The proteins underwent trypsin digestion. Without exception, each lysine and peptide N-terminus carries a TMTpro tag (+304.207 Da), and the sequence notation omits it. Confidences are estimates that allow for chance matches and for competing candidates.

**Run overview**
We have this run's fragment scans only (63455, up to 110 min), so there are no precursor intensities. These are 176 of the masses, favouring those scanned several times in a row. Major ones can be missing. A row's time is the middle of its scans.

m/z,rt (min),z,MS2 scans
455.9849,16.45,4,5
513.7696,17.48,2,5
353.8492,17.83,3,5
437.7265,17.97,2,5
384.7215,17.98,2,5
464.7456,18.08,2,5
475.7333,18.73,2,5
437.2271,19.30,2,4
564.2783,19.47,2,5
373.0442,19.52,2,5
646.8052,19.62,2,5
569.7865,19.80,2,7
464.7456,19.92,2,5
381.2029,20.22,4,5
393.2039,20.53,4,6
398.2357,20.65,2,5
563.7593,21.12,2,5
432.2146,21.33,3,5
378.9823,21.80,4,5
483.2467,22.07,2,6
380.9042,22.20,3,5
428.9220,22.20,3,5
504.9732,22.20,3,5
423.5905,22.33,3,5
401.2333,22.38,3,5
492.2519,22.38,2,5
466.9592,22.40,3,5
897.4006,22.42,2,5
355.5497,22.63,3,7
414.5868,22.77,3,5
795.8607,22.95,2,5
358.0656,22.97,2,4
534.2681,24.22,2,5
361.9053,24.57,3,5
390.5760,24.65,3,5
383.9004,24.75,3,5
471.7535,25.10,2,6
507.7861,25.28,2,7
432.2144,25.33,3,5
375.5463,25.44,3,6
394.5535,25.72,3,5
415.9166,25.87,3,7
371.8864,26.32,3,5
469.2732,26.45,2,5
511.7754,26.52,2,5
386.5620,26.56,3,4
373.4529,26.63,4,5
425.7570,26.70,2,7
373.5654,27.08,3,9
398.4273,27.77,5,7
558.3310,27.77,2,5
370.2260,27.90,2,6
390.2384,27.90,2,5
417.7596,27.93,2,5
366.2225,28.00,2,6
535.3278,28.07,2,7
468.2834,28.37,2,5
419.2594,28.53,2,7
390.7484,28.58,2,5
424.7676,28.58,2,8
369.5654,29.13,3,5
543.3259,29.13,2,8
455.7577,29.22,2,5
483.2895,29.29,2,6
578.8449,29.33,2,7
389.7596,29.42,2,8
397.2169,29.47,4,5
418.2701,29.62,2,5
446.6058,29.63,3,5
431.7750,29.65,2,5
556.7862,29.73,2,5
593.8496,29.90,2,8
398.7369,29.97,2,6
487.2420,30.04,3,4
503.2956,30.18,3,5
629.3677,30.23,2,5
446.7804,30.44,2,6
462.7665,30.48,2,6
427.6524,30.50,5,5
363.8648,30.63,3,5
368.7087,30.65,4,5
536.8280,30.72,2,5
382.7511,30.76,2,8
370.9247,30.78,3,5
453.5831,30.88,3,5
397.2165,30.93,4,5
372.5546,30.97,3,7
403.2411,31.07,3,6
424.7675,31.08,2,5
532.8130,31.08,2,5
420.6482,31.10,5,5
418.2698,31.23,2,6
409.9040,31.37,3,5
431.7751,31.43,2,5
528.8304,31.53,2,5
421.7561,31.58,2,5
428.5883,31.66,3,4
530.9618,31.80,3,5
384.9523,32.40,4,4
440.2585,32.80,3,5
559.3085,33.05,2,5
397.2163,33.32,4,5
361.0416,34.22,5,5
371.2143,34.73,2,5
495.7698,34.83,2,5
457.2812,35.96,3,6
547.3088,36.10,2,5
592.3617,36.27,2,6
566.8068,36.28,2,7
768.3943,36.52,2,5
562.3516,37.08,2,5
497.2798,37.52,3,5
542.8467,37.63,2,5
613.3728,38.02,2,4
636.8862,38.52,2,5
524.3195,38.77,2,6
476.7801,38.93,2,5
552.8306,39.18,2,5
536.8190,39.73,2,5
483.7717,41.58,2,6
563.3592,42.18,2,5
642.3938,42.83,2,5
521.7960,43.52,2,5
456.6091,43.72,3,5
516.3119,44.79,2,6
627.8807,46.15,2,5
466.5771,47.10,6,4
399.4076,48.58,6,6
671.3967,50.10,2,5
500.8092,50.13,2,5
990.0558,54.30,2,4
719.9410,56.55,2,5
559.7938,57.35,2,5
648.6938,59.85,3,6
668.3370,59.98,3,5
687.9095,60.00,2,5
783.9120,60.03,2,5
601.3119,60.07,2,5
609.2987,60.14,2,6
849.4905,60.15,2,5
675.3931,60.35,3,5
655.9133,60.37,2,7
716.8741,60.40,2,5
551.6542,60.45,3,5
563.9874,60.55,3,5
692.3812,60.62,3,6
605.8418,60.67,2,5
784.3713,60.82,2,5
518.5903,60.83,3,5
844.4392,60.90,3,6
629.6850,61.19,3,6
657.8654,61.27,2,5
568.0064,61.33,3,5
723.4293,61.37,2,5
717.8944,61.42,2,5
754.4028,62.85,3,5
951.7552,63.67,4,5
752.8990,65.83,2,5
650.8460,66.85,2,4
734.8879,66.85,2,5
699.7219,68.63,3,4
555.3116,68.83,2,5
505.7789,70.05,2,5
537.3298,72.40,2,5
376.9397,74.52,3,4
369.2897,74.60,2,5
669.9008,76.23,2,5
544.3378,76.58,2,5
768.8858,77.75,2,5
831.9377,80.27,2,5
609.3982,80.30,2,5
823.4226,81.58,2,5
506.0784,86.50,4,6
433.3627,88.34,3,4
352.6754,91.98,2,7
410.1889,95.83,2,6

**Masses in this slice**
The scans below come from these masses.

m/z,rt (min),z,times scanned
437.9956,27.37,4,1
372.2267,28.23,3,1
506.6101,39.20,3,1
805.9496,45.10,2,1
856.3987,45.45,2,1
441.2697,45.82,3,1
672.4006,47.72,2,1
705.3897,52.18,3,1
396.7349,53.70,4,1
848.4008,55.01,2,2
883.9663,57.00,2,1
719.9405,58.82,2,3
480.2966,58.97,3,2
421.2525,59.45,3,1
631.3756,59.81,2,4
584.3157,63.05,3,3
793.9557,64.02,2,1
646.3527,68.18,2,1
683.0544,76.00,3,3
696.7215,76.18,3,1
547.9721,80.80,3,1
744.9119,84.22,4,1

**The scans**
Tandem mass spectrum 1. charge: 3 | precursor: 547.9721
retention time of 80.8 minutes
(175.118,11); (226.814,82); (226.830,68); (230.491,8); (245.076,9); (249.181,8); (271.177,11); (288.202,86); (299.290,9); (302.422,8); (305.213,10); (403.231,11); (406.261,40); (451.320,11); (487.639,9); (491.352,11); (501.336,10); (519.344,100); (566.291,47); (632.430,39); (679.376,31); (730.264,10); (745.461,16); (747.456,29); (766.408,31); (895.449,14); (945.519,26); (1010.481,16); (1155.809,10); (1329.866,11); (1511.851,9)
What each peak is: {"y1 +R": 175.118, "y2 +L": 288.202, "y3 +D": 403.231, "y4 +Y": 566.291, "y5 +I": 679.376, "y6 +S": 766.408, "y7 +E": 895.449, "y8 +D": 1010.481, "b1 +T": 406.261, "b2 +L": 519.344, "b3 +I": 632.430, "b4 +D": 747.456, "y2-NH3": 271.177, "b2-H2O": 501.336, "b6-H2O": 945.519, "a2": 491.352, "internal DE": 245.076, "intact tag": 305.213}
Top hit: TLIDESIYDLR
Probability: 99%
Runners-up: nothing close

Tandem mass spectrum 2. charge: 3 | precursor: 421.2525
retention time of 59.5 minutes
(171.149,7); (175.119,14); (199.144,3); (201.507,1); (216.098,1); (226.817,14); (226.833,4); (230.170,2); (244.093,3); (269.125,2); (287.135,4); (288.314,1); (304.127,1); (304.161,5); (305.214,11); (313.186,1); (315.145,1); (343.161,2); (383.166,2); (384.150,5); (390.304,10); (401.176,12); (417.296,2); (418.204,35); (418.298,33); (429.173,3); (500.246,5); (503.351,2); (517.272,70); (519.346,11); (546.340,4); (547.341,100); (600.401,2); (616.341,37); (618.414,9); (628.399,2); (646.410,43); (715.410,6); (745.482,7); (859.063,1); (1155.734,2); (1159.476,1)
What each peak is: {"y1 +R": 175.119, "y2 +E": 304.161, "y3 +N": 418.204, "y4 +V": 517.272, "y5 +V": 616.341, "y6 +V": 715.410, "b1 +L": 418.298, "b2 +E": 547.341, "b3 +V": 646.410, "b4 +V": 745.482, "y2-NH3": 287.135, "y3-NH3": 401.176, "y4-NH3": 500.246, "b3-H2O": 628.399, "a1": 390.304, "a2": 519.346, "a3": 618.414, "internal VV-CO": 171.149, "internal VV": 199.144, "internal NE-CO": 216.098, "internal NE": 244.093, "internal VVN": 313.186, "internal VNE": 343.161, "intact tag": 305.214}
Top hit: LEVVVNER
Probability: 99%
Runners-up: nothing close

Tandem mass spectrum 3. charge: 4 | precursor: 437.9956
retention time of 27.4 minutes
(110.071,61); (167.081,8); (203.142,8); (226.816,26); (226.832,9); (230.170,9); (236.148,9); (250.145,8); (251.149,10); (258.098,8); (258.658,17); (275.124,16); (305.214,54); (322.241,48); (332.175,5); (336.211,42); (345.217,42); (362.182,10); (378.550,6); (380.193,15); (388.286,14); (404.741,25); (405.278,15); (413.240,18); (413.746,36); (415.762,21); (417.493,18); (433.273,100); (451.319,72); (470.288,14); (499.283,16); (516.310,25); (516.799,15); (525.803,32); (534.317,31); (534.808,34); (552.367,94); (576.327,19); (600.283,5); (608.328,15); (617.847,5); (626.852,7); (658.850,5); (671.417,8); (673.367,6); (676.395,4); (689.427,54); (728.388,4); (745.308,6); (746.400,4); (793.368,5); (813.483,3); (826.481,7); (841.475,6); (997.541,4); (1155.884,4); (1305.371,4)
What each peak is: {"y1 +K": 451.319, "y2 +T": 552.367, "y3 +H": 689.427, "y3(2+)": 345.217, "y4 +H": 826.481, "y4(2+)": 413.746, "y5(2+) +I": 470.288, "y6(2+) +E": 534.808, "y7(2+) +M(ox)": 608.328, "y8(2+) +T": 658.850, "b1 +Q": 433.273, "b2 +T": 534.317, "y3-H2O": 671.417, "y3-H2O(2+)": 336.211, "y4-H2O(2+)": 404.741, "y6-H2O(2+)": 525.803, "y7-CH4SO(2+)": 576.327, "y8-CH4SO(2+)": 626.852, "b2-H2O": 516.310, "b4-CH4SO": 746.400, "b4-NH3": 793.368, "a1": 405.278, "internal IH": 251.149, "internal HH": 275.124, "internal EIH-H2O": 362.182, "internal EIH": 380.193, "immonium H": 110.071, "intact tag": 305.214}
Top hit: QTM(ox)EIHHTK
Probability: 99%
Runners-up: nothing close

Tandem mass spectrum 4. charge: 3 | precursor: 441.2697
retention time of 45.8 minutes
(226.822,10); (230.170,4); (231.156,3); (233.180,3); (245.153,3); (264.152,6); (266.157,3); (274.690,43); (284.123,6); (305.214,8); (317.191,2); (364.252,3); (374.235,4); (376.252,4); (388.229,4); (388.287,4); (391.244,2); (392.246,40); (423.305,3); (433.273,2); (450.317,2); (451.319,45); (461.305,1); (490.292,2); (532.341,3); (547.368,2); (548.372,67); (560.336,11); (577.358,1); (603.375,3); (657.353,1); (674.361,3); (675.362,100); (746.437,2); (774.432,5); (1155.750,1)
What each peak is: {"y1 +K": 451.319, "y2 +P": 548.372, "y2(2+)": 274.690, "b1 +S": 392.246, "b3 +PA": 560.336, "b4 +D": 675.362, "b5 +V": 774.432, "b4-H2O": 657.353, "a1": 364.252, "a2": 461.305, "a3": 532.341, "a5": 746.437, "internal PAD": 284.123, "intact tag": 305.214}
Top hit: SPADVPK
Probability: 95%
Runners-up: nothing close

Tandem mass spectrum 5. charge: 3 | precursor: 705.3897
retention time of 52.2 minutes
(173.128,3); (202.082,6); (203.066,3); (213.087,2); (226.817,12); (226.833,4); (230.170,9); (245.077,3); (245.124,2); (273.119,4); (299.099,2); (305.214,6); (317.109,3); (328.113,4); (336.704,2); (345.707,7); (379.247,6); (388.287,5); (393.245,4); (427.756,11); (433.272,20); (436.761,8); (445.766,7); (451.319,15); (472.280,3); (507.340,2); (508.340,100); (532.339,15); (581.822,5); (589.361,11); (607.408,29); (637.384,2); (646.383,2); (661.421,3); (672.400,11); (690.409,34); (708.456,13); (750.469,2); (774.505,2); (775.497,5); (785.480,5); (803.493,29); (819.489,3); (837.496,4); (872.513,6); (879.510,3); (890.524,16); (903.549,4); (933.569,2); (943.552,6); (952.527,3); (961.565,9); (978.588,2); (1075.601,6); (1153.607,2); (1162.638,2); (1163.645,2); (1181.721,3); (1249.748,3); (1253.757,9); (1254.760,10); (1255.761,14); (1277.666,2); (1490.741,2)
What each peak is: {"y1 +K": 451.319, "y2 +G": 508.340, "y3 +V": 607.408, "y4 +T": 708.456, "y5 +E": 837.496, "y6 +D": 952.527, "y8 +NS": 1153.607, "b1 +Q": 433.272, "b2 +V": 532.339, "b3 +G": 589.361, "b4 +T": 690.409, "b5 +I": 803.493, "b6 +S": 890.524, "b7 +A": 961.565, "b8 +N": 1075.601, "b9 +S": 1162.638, "b10 +D": 1277.666, "y5-H2O": 819.489, "b4-H2O": 672.400, "b5-H2O": 785.480, "b6-H2O": 872.513, "b7-H2O": 943.552, "a5": 775.497, "a7": 933.569, "internal NS": 202.082, "internal SD": 203.066, "internal DE": 245.077, "internal SAN": 273.119, "internal NSD-H2O": 299.099, "internal NSD": 317.109, "intact tag": 305.214, "b9 13C": 1163.645}
Top hit: QVGTISANSDETVGK
Probability: 99%
Runners-up: nothing close

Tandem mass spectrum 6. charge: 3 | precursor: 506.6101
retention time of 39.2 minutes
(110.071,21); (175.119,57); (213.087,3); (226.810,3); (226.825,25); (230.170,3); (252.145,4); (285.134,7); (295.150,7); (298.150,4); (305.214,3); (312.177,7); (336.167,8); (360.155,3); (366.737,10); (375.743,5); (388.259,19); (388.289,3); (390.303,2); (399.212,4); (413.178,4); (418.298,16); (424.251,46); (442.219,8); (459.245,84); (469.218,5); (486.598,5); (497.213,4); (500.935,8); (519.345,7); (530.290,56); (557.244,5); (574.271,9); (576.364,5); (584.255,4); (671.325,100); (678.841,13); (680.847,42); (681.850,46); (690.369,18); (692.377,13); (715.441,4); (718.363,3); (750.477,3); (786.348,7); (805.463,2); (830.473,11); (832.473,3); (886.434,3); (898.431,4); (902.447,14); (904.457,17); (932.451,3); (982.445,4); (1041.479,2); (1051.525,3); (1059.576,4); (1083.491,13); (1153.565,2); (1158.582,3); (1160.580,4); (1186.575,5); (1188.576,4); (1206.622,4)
What each peak is: {"y1 +R": 175.119, "y2 +H": 312.177, "y3 +F": 459.245, "y4 +D": 574.271, "y5 +P": 671.325, "y5(2+)": 336.167, "y6 +D": 786.348, "b1 +L": 418.298, "b2 +T": 519.345, "b3 +G": 576.364, "b4(2+) +R": 366.737, "b5(2+) +D": 424.251, "b7 +PD": 1059.576, "b7(2+)": 530.290, "y2-NH3": 295.150, "y3-NH3": 442.219, "y4-NH3": 557.244, "y8-NH3": 982.445, "y9-NH3": 1083.491, "b4-NH3": 715.441, "b5-NH3": 830.473, "a1": 390.303, "precursor-NH3(3+)": 500.935, "internal DP": 213.087, "internal FH": 285.134, "internal PDF": 360.155, "internal PDFH": 497.213, "immonium H": 110.071, "intact tag": 305.214}
Top hit: LTGRDPDFHR
Probability: 99%
Runners-up: nothing close

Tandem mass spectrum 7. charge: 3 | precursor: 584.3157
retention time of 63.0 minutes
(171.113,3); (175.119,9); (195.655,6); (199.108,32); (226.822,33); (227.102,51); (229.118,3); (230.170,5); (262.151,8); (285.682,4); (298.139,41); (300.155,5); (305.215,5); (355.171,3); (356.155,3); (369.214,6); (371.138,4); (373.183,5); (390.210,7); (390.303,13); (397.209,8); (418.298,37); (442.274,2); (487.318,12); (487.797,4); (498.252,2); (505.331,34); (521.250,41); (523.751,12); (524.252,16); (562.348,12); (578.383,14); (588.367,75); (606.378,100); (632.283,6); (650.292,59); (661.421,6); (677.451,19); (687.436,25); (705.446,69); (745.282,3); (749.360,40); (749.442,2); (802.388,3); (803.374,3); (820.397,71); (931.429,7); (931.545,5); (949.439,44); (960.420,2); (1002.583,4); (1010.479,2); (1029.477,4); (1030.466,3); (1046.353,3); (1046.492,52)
What each peak is: {"y1 +R": 175.119, "y2 +S": 262.151, "y3 +Q": 390.210, "y4 +M": 521.250, "y5 +E": 650.292, "y6 +V": 749.360, "y7 +A": 820.397, "y8 +E": 949.439, "y9 +P": 1046.492, "y9(2+)": 523.751, "b1 +I": 418.298, "b2 +S": 505.331, "b3 +T": 606.378, "b4 +V": 705.446, "b6 +PE": 931.545, "b7 +A": 1002.583, "y3-NH3": 373.183, "y5-H2O": 632.283, "y7-H2O": 802.388, "y7-NH3": 803.374, "y8-H2O": 931.429, "b2-H2O": 487.318, "b3-H2O": 588.367, "b4-H2O": 687.436, "a1": 390.303, "a3": 578.383, "a4": 677.451, "internal AV": 171.113, "internal PE-CO": 199.108, "internal PE": 227.102, "internal VE": 229.118, "internal PEA": 298.139, "internal EAV": 300.155, "internal VPEA": 397.209, "intact tag": 305.215}
Top hit: ISTVPEAVEMQSR
Probability: 99%
Runners-up: nothing close

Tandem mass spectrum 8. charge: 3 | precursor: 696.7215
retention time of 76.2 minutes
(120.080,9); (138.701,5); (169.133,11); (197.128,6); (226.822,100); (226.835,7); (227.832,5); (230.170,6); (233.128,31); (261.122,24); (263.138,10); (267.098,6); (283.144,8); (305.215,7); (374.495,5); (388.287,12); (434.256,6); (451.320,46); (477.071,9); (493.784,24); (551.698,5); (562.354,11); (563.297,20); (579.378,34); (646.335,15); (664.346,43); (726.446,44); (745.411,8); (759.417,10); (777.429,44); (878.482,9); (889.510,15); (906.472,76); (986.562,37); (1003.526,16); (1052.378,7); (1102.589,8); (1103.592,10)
What each peak is: {"y1 +K": 451.320, "y2 +Q": 579.378, "y3 +F": 726.446, "y4 +Y": 889.510, "y5 +P": 986.562, "y5(2+)": 493.784, "b1 +E": 434.256, "b2 +E": 563.297, "b3 +T": 664.346, "b4 +L": 777.429, "b5 +E": 906.472, "b6 +P": 1003.526, "b7 +V": 1102.589, "y2-NH3": 562.354, "b3-H2O": 646.335, "b4-H2O": 759.417, "a5": 878.482, "internal PV-CO": 169.133, "internal PV": 197.128, "internal PY-CO": 233.128, "internal PY": 261.122, "immonium F": 120.080, "intact tag": 305.215, "b7 13C": 1103.592}
Top hit: EETLEPVPYFQK
Probability: 99%
Runners-up: nothing close

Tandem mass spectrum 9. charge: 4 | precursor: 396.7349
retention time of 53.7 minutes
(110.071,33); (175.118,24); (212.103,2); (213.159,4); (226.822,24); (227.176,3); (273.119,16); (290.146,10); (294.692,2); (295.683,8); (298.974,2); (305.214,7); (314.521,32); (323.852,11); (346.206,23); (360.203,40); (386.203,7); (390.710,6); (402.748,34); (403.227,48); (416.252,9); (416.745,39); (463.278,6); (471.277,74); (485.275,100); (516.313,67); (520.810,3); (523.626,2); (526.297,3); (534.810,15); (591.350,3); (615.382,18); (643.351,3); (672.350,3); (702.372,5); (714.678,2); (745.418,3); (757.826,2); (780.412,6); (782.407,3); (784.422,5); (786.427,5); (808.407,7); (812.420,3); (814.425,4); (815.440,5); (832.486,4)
What each peak is: {"y1 +R": 175.118, "y2 +D": 290.146, "y3 +L": 403.227, "y4 +L": 516.313, "y5 +V": 615.382, "b2(2+) +ER": 295.683, "b3(2+) +E": 360.203, "b4 +I": 832.486, "b4(2+)": 416.745, "b5(2+) +H": 485.275, "b5(3+)": 323.852, "b6(2+) +V": 534.810, "b7(2+) +L": 591.350, "y2-NH3": 273.119, "y3-NH3": 386.203, "b3-NH3": 702.372, "b6-NH3(2+)": 526.297, "internal VL": 213.159, "internal LL": 227.176, "immonium H": 110.071, "intact tag": 305.214}
Top hit: EREIHVLLDR
Probability: 85%
Runners-up: EREIHVILDR [10%]
The I/L forms fit the peaks equally well.

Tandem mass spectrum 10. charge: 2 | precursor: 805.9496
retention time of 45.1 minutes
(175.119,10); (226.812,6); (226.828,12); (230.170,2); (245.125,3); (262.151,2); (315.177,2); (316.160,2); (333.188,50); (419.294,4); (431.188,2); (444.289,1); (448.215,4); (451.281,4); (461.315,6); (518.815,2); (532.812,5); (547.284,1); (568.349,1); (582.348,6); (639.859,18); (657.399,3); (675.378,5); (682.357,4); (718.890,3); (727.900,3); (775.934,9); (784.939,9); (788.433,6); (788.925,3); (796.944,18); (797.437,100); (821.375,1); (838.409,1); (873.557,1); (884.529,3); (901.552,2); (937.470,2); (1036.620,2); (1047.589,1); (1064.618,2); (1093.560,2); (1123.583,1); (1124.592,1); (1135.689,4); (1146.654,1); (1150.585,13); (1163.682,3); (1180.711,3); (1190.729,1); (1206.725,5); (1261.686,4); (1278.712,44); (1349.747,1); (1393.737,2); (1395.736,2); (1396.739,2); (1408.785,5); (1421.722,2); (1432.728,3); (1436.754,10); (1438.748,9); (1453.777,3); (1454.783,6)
What each peak is: {"y1 +R": 175.119, "y2 +S": 262.151, "y3 +A": 333.188, "y4 +D": 448.215, "y5 +V": 547.284, "y7 +QY": 838.409, "y8 +V": 937.470, "y10 +GV": 1093.560, "y11 +G": 1150.585, "b1 +R": 461.315, "b6": 901.552, "b6(2+)": 451.281, "b7 +Y": 1064.618, "b7(2+)": 532.812, "b8 +V": 1163.682, "b8(2+)": 582.348, "b9 +D": 1278.712, "b9(2+)": 639.859, "b10 +A": 1349.747, "b10(2+)": 675.378, "b11(2+) +S": 718.890, "y2-NH3": 245.125, "y3-H2O": 315.177, "y3-NH3": 316.160, "y4-NH3": 431.188, "y7-NH3": 821.375, "b4-NH3": 657.399, "b6-NH3": 884.529, "b7-NH3": 1047.589, "b8-NH3": 1146.654, "b9-NH3": 1261.686, "a6": 873.557, "a7": 1036.620, "a8": 1135.689, "precursor-H2O(2+)": 796.944, "precursor-NH3(2+)": 797.437}
Top hit: RGGVVQYVDASR
Probability: 99%
Runners-up: nothing close

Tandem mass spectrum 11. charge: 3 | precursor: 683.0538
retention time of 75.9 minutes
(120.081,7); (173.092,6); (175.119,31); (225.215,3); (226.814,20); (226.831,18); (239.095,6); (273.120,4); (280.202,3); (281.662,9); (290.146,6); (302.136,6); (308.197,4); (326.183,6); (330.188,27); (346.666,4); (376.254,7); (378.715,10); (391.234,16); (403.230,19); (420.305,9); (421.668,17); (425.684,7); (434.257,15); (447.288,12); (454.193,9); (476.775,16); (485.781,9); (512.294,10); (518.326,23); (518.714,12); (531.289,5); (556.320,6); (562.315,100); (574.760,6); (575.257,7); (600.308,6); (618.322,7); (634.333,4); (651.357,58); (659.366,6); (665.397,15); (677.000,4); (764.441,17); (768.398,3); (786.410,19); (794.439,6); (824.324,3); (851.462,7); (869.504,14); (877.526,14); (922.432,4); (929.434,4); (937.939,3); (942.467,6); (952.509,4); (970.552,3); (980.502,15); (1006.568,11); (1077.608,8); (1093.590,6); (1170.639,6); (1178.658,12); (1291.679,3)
What each peak is: {"y1 +R": 175.119, "y5": 651.357, "y5(2+)": 326.183, "y6 +L": 764.441, "y7 +L": 877.526, "y8 +E": 1006.568, "y9 +A": 1077.608, "y10 +T": 1178.658, "b1 +E": 434.257, "b2 +Q": 562.315, "b3 +P": 659.366, "b5 +PI": 869.504, "b6 +T": 970.552, "b8 +AE": 1170.639, "y5-NH3": 634.333, "internal TA": 173.092, "internal TAE": 302.136, "internal PPI": 308.197}
Top hit: EQPPITAELLPEIHR
Probability: 99%
Runners-up: nothing close

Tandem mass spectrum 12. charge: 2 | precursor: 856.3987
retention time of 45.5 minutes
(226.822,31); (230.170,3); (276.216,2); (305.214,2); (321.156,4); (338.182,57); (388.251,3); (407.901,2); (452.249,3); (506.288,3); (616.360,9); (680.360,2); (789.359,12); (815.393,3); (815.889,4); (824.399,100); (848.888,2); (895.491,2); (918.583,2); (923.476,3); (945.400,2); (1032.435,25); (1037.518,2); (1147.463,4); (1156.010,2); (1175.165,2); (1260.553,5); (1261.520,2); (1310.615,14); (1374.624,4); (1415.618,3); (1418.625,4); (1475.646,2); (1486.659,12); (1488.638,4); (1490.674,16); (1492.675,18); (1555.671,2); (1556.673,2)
What each peak is: {"y2 +YR": 338.182, "y8": 945.400, "y9 +S": 1032.435, "y10 +D": 1147.463, "y11 +L": 1260.553, "b1 +M(ox)": 452.249, "b3 +LD": 680.360, "b10": 1374.624, "y2-NH3": 321.156, "b3-CH4SO": 616.360, "b6-CH4SO": 923.476, "b7-CH4SO": 1037.518, "b10-CH4SO": 1310.615, "precursor-CH4SO(2+)": 824.399, "intact tag": 305.214}
Top hit: M(ox)LDSGYNSADYR
Probability: 99%
Runners-up: nothing close

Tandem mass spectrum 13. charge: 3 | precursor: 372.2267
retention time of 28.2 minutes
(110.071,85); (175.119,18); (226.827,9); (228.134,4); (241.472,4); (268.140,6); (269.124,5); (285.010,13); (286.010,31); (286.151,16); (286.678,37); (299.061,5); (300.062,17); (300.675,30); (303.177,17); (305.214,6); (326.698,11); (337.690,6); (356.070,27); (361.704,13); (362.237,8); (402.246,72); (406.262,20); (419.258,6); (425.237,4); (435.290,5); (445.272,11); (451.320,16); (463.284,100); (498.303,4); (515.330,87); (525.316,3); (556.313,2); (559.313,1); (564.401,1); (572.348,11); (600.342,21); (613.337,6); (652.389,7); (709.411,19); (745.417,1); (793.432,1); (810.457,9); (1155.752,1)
What each peak is: {"y1 +R": 175.119, "y2 +Q": 303.177, "y3 +V": 402.246, "y4 +L": 515.330, "y5 +H": 652.389, "y5(2+)": 326.698, "y6 +G": 709.411, "b1 +T": 406.262, "b2 +G": 463.284, "b3 +H": 600.342, "b3(2+)": 300.675, "y2-NH3": 286.151, "y4-NH3": 498.303, "b2-H2O": 445.272, "a2": 435.290, "a3": 572.348, "internal VQ": 228.134, "immonium H": 110.071, "intact tag": 305.214}
Top hit: TGHLVQR
Probability: 99%
Runners-up: nothing close

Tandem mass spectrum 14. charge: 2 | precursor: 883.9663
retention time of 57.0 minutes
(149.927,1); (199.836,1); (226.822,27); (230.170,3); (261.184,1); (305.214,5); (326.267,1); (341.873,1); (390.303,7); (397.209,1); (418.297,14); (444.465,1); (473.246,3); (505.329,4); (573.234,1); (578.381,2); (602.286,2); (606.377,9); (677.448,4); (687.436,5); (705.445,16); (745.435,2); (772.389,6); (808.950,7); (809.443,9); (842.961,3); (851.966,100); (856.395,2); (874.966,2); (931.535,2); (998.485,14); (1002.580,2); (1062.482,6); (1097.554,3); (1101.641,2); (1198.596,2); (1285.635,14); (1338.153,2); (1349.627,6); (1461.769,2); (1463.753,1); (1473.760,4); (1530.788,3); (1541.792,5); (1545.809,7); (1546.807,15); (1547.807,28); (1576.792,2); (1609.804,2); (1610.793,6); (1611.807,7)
Against scan 7, this peptide measures about 15.99 Da heavier. Shared peaks include that scan's b1, b2, b3, b4, b6 and b7. Moved by the same mass: that scan's y9 to 1062.482.
What each peak is: {"y9": 1062.482, "y12 +STV": 1349.627, "b1 +I": 418.297, "b2 +S": 505.329, "b3 +T": 606.377, "b4 +V": 705.445, "b6 +PE": 931.535, "b7 +A": 1002.580, "b8 +V": 1101.641, "y4-CH4SO": 473.246, "y5-CH4SO": 602.286, "y7-CH4SO": 772.389, "y9-CH4SO": 998.485, "y10-CH4SO": 1097.554, "y11-CH4SO": 1198.596, "y12-CH4SO": 1285.635, "b4-H2O": 687.436, "a1": 390.303, "a3": 578.381, "a4": 677.448, "precursor-CH4SO(2+)": 851.966, "precursor-H2O(2+)": 874.966, "internal VPEA": 397.209, "intact tag": 305.214}
Top hit: ISTVPEAVEM(ox)QSR
Probability: 99%
Runners-up: nothing close

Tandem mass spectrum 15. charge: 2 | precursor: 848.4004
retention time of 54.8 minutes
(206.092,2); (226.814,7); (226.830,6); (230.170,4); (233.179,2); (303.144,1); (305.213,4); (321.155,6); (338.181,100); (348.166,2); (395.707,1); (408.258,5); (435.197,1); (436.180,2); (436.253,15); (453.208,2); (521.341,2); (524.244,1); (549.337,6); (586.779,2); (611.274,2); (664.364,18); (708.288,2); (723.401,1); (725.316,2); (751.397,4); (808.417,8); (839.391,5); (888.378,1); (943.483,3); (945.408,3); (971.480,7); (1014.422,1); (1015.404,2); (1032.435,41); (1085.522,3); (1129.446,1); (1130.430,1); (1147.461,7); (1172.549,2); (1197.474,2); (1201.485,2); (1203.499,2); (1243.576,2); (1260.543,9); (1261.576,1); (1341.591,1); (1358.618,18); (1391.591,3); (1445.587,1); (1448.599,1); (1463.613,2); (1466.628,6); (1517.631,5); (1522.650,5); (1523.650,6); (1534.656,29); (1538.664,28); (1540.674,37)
Against scan 12, this peptide measures about 16.00 Da lighter. The peaks in common include that scan's y2, y8, y9, y10 and y11. Moved by the same mass: scan 12's b1 to 436.253, b3 to 664.364, b10 to 1358.618.
What each peak is: {"y2 +YR": 338.181, "y3 +D": 453.208, "y4 +A": 524.244, "y5 +S": 611.274, "y6 +N": 725.316, "y7 +Y": 888.378, "y8 +G": 945.408, "y9 +S": 1032.435, "y10 +D": 1147.461, "y11 +L": 1260.543, "b1 +M": 436.253, "b2 +L": 549.337, "b3 +D": 664.364, "b4 +S": 751.397, "b5 +G": 808.417, "b6 +Y": 971.480, "b7 +N": 1085.522, "b8 +S": 1172.549, "b10 +AD": 1358.618, "y2-NH3": 321.155, "y3-H2O": 435.197, "y3-NH3": 436.180, "y6-NH3": 708.288, "y9-H2O": 1014.422, "y9-NH3": 1015.404, "y10-H2O": 1129.446, "y10-NH3": 1130.430, "b10-NH3": 1341.591, "a1": 408.258, "a2": 521.341, "a4": 723.401, "a6": 943.483, "precursor-H2O(2+)": 839.391, "intact tag": 305.213}
Top hit: MLDSGYNSADYR
Probability: 99%
Runners-up: nothing close

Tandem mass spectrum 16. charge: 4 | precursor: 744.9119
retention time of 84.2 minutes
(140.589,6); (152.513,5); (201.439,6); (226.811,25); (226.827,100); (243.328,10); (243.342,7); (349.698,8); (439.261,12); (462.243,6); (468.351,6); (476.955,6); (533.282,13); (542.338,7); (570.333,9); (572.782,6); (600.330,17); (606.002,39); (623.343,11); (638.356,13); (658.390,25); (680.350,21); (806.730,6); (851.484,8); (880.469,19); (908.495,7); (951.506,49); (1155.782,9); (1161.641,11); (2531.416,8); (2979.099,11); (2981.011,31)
What each peak is: {"y3 +WTR": 462.243, "y4 +A": 533.282, "y5 +F": 680.350, "y7 +SI": 880.469, "y8 +A": 951.506, "y10 +PI": 1161.641, "b2 +QH": 570.333, "b3(2+) +Q": 349.698, "b6(2+) +QGK": 658.390, "b6(3+)": 439.261, "b10(2+)": 851.484, "b11(2+) +N": 908.495, "b11(3+)": 606.002, "a2": 542.338}
Top hit: QHQQGKPTSTNPIASIFAWTR
Probability: 99%
Runners-up: nothing close

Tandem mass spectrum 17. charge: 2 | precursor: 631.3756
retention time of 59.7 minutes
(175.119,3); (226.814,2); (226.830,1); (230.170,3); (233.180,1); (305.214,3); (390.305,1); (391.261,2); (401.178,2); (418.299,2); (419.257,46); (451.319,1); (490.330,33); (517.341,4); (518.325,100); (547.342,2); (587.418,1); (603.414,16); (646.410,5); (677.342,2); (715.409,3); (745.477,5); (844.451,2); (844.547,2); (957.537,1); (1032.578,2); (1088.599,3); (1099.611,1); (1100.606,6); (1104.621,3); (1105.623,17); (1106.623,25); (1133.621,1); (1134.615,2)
Same neutral mass as scan 2, at another charge and at about the same time. The peaks in common include scan 2's b1, b2, b3, b4, y1 and y6.
What each peak is: {"y1 +R": 175.119, "y6": 715.409, "y7 +E": 844.451, "b1 +L": 418.299, "b2 +E": 547.342, "b3 +V": 646.410, "b4 +V": 745.477, "b5 +V": 844.547, "y3-NH3": 401.178, "a1": 390.305, "intact tag": 305.214}
Top hit: LEVVVNER
Probability: 90%
Runners-up: nothing close

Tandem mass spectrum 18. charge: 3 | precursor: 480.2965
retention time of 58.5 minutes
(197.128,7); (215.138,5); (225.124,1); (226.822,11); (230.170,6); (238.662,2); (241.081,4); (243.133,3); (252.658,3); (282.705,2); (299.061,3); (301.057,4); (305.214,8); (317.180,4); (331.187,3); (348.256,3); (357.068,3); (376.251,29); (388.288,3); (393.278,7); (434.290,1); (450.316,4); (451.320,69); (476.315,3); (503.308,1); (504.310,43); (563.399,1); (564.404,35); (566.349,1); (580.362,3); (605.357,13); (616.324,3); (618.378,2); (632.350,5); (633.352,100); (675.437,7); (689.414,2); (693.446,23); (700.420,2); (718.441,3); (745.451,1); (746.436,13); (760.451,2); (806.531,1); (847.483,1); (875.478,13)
What each peak is: {"y1 +K": 451.320, "y2 +L": 564.404, "y2(2+)": 282.705, "y3 +E": 693.446, "y4 +I": 806.531, "b1 +A": 376.251, "b2 +Q": 504.310, "b3 +E": 633.352, "b4 +I": 746.436, "b5 +E": 875.478, "y1-NH3": 434.290, "y3-H2O": 675.437, "b3-NH3": 616.324, "a1": 348.256, "a2": 476.315, "a3": 605.357, "a4": 718.441, "a5": 847.483, "internal EI-CO": 215.138, "internal EI-H2O": 225.124, "internal EI": 243.133, "intact tag": 305.214}
Top hit: AQEIELK
Probability: 99%
Runners-up: nothing close

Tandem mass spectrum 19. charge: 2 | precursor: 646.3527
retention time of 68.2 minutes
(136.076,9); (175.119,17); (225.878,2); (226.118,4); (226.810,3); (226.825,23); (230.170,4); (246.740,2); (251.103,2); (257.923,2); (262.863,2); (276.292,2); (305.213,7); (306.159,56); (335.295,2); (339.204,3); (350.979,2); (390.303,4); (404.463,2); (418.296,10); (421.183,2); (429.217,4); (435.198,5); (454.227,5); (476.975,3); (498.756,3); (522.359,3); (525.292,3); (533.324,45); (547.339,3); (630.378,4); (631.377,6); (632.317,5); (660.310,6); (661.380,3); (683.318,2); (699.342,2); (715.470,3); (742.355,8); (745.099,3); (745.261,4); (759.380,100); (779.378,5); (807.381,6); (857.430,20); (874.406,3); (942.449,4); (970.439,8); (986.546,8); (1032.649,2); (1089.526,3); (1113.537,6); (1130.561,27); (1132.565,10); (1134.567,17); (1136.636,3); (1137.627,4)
What each peak is: {"y1 +R": 175.119, "y2 +M": 306.159, "y3 +D": 421.183, "y6 +PLQ": 759.380, "y7 +D": 874.406, "b1 +I": 418.296, "b2 +D": 533.324, "b3 +P": 630.378, "b6 +LQD": 986.546, "y6-NH3": 742.355, "a1": 390.303, "internal PLQ": 339.204, "internal DPLQ": 454.227, "intact tag": 305.213}
Top hit: IDPLQDMR
Probability: 98%
Runners-up: nothing close

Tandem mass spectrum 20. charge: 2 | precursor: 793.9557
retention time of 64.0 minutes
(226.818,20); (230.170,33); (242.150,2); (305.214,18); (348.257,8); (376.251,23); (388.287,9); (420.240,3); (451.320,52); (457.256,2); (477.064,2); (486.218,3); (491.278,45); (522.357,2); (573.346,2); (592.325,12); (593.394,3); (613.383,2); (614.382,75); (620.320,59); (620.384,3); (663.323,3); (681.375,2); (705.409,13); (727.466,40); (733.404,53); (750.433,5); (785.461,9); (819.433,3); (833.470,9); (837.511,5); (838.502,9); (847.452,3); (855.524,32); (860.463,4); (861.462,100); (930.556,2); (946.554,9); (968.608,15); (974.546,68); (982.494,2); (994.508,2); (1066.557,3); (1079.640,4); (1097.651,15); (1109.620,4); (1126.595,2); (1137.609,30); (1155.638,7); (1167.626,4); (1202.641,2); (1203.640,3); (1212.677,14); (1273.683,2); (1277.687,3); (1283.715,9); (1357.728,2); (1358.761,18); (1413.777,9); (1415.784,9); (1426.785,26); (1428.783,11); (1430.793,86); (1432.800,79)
What each peak is: {"y1 +K": 451.320, "y2 +A": 522.357, "y3 +A": 593.394, "b3 +QDD": 663.323, "b5 +AL": 847.452, "b6 +F": 994.508, "y8-NH3": 1137.609, "intact tag": 305.214}
Top hit: QDDALFAAK
Probability: 90%
Runners-up: nothing close

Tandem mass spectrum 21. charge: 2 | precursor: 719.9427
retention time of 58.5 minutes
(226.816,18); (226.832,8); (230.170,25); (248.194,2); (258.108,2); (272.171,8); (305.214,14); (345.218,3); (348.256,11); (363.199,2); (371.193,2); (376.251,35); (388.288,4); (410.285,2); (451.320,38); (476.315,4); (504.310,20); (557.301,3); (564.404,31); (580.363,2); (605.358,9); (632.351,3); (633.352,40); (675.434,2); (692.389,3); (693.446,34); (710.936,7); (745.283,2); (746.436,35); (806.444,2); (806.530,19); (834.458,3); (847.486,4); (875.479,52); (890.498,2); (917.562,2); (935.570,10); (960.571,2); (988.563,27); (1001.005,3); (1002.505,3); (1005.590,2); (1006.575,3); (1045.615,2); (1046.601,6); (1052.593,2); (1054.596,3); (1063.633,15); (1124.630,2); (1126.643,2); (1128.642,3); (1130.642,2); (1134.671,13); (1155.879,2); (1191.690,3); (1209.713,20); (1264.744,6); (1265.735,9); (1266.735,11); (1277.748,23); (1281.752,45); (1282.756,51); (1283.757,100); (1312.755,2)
The same neutral mass as scan 18, in a different charge state and at about the same time. Shared peaks include that scan's b2, b3, b4, b5, y1, y2, y3 and y4.
What each peak is: {"y1 +K": 451.320, "y2 +L": 564.404, "y3 +E": 693.446, "y4 +I": 806.530, "y5 +E": 935.570, "y6 +Q": 1063.633, "b1 +A": 376.251, "b2 +Q": 504.310, "b3 +E": 633.352, "b4 +I": 746.436, "b5 +E": 875.479, "b6 +L": 988.563, "y3-H2O": 675.434, "y5-H2O": 917.562, "y6-H2O": 1045.615, "y6-NH3": 1046.601, "a1": 348.256, "a2": 476.315, "a3": 605.358, "a5": 847.486, "a6": 960.571, "precursor-H2O(2+)": 710.936, "internal QE": 258.108, "internal QEI": 371.193, "intact tag": 305.214}
Top hit: AQEIELK
Probability: 99%
Runners-up: nothing close

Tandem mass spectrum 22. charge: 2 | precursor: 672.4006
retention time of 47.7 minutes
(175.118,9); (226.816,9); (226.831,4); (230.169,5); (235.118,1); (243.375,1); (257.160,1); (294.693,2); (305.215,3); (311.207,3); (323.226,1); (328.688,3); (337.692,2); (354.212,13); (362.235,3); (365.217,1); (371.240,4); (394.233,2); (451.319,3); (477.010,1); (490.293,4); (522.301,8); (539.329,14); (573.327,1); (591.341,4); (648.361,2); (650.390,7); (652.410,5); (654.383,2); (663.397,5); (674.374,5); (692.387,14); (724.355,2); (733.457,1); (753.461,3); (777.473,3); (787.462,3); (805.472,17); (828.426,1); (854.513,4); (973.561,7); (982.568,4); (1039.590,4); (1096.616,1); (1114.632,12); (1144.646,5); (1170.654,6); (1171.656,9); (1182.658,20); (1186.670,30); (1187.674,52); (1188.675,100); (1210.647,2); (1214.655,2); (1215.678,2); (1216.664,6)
What each peak is: {"y1 +R": 175.118, "y3 +PV": 371.240, "y5 +PA": 539.329, "y6 +I": 652.410, "y7 +T": 753.461, "y8 +T": 854.513, "y9 +Q": 982.568, "b1 +G": 362.235, "b2 +Q": 490.293, "b3 +T": 591.341, "b4 +T": 692.387, "b5 +I": 805.472, "b7 +PA": 973.561, "y2-NH3": 257.160, "y3-NH3": 354.212, "y5-NH3": 522.301, "b3-H2O": 573.327, "b4-H2O": 674.374, "b5-H2O": 787.462, "a5": 777.473, "precursor-H2O(2+)": 663.397, "internal PAPV": 365.217, "intact tag": 305.215}
Top hit: GQTTIPAPVR
Probability: 99%
Runners-up: nothing close

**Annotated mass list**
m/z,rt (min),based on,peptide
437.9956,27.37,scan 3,QTM(ox)EIHHTK
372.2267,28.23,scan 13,TGHLVQR
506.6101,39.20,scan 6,LTGRDPDFHR
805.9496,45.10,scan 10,RGGVVQYVDASR
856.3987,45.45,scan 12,M(ox)LDSGYNSADYR
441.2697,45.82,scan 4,SPADVPK
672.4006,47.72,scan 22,GQTTIPAPVR
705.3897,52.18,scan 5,QVGTISANSDETVGK
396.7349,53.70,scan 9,EREIHVLLDR
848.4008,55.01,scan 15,MLDSGYNSADYR
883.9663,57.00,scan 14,ISTVPEAVEM(ox)QSR
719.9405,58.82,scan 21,AQEIELK
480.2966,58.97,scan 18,AQEIELK
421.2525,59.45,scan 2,LEVVVNER
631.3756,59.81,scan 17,LEVVVNER
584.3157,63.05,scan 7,ISTVPEAVEMQSR
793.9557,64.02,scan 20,QDDALFAAK
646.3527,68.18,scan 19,IDPLQDMR
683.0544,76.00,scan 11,EQPPITAELLPEIHR
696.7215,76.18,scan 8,EETLEPVPYFQK
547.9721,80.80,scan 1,TLIDESIYDLR
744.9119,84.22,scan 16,QHQQGKPTSTNPIASIFAWTR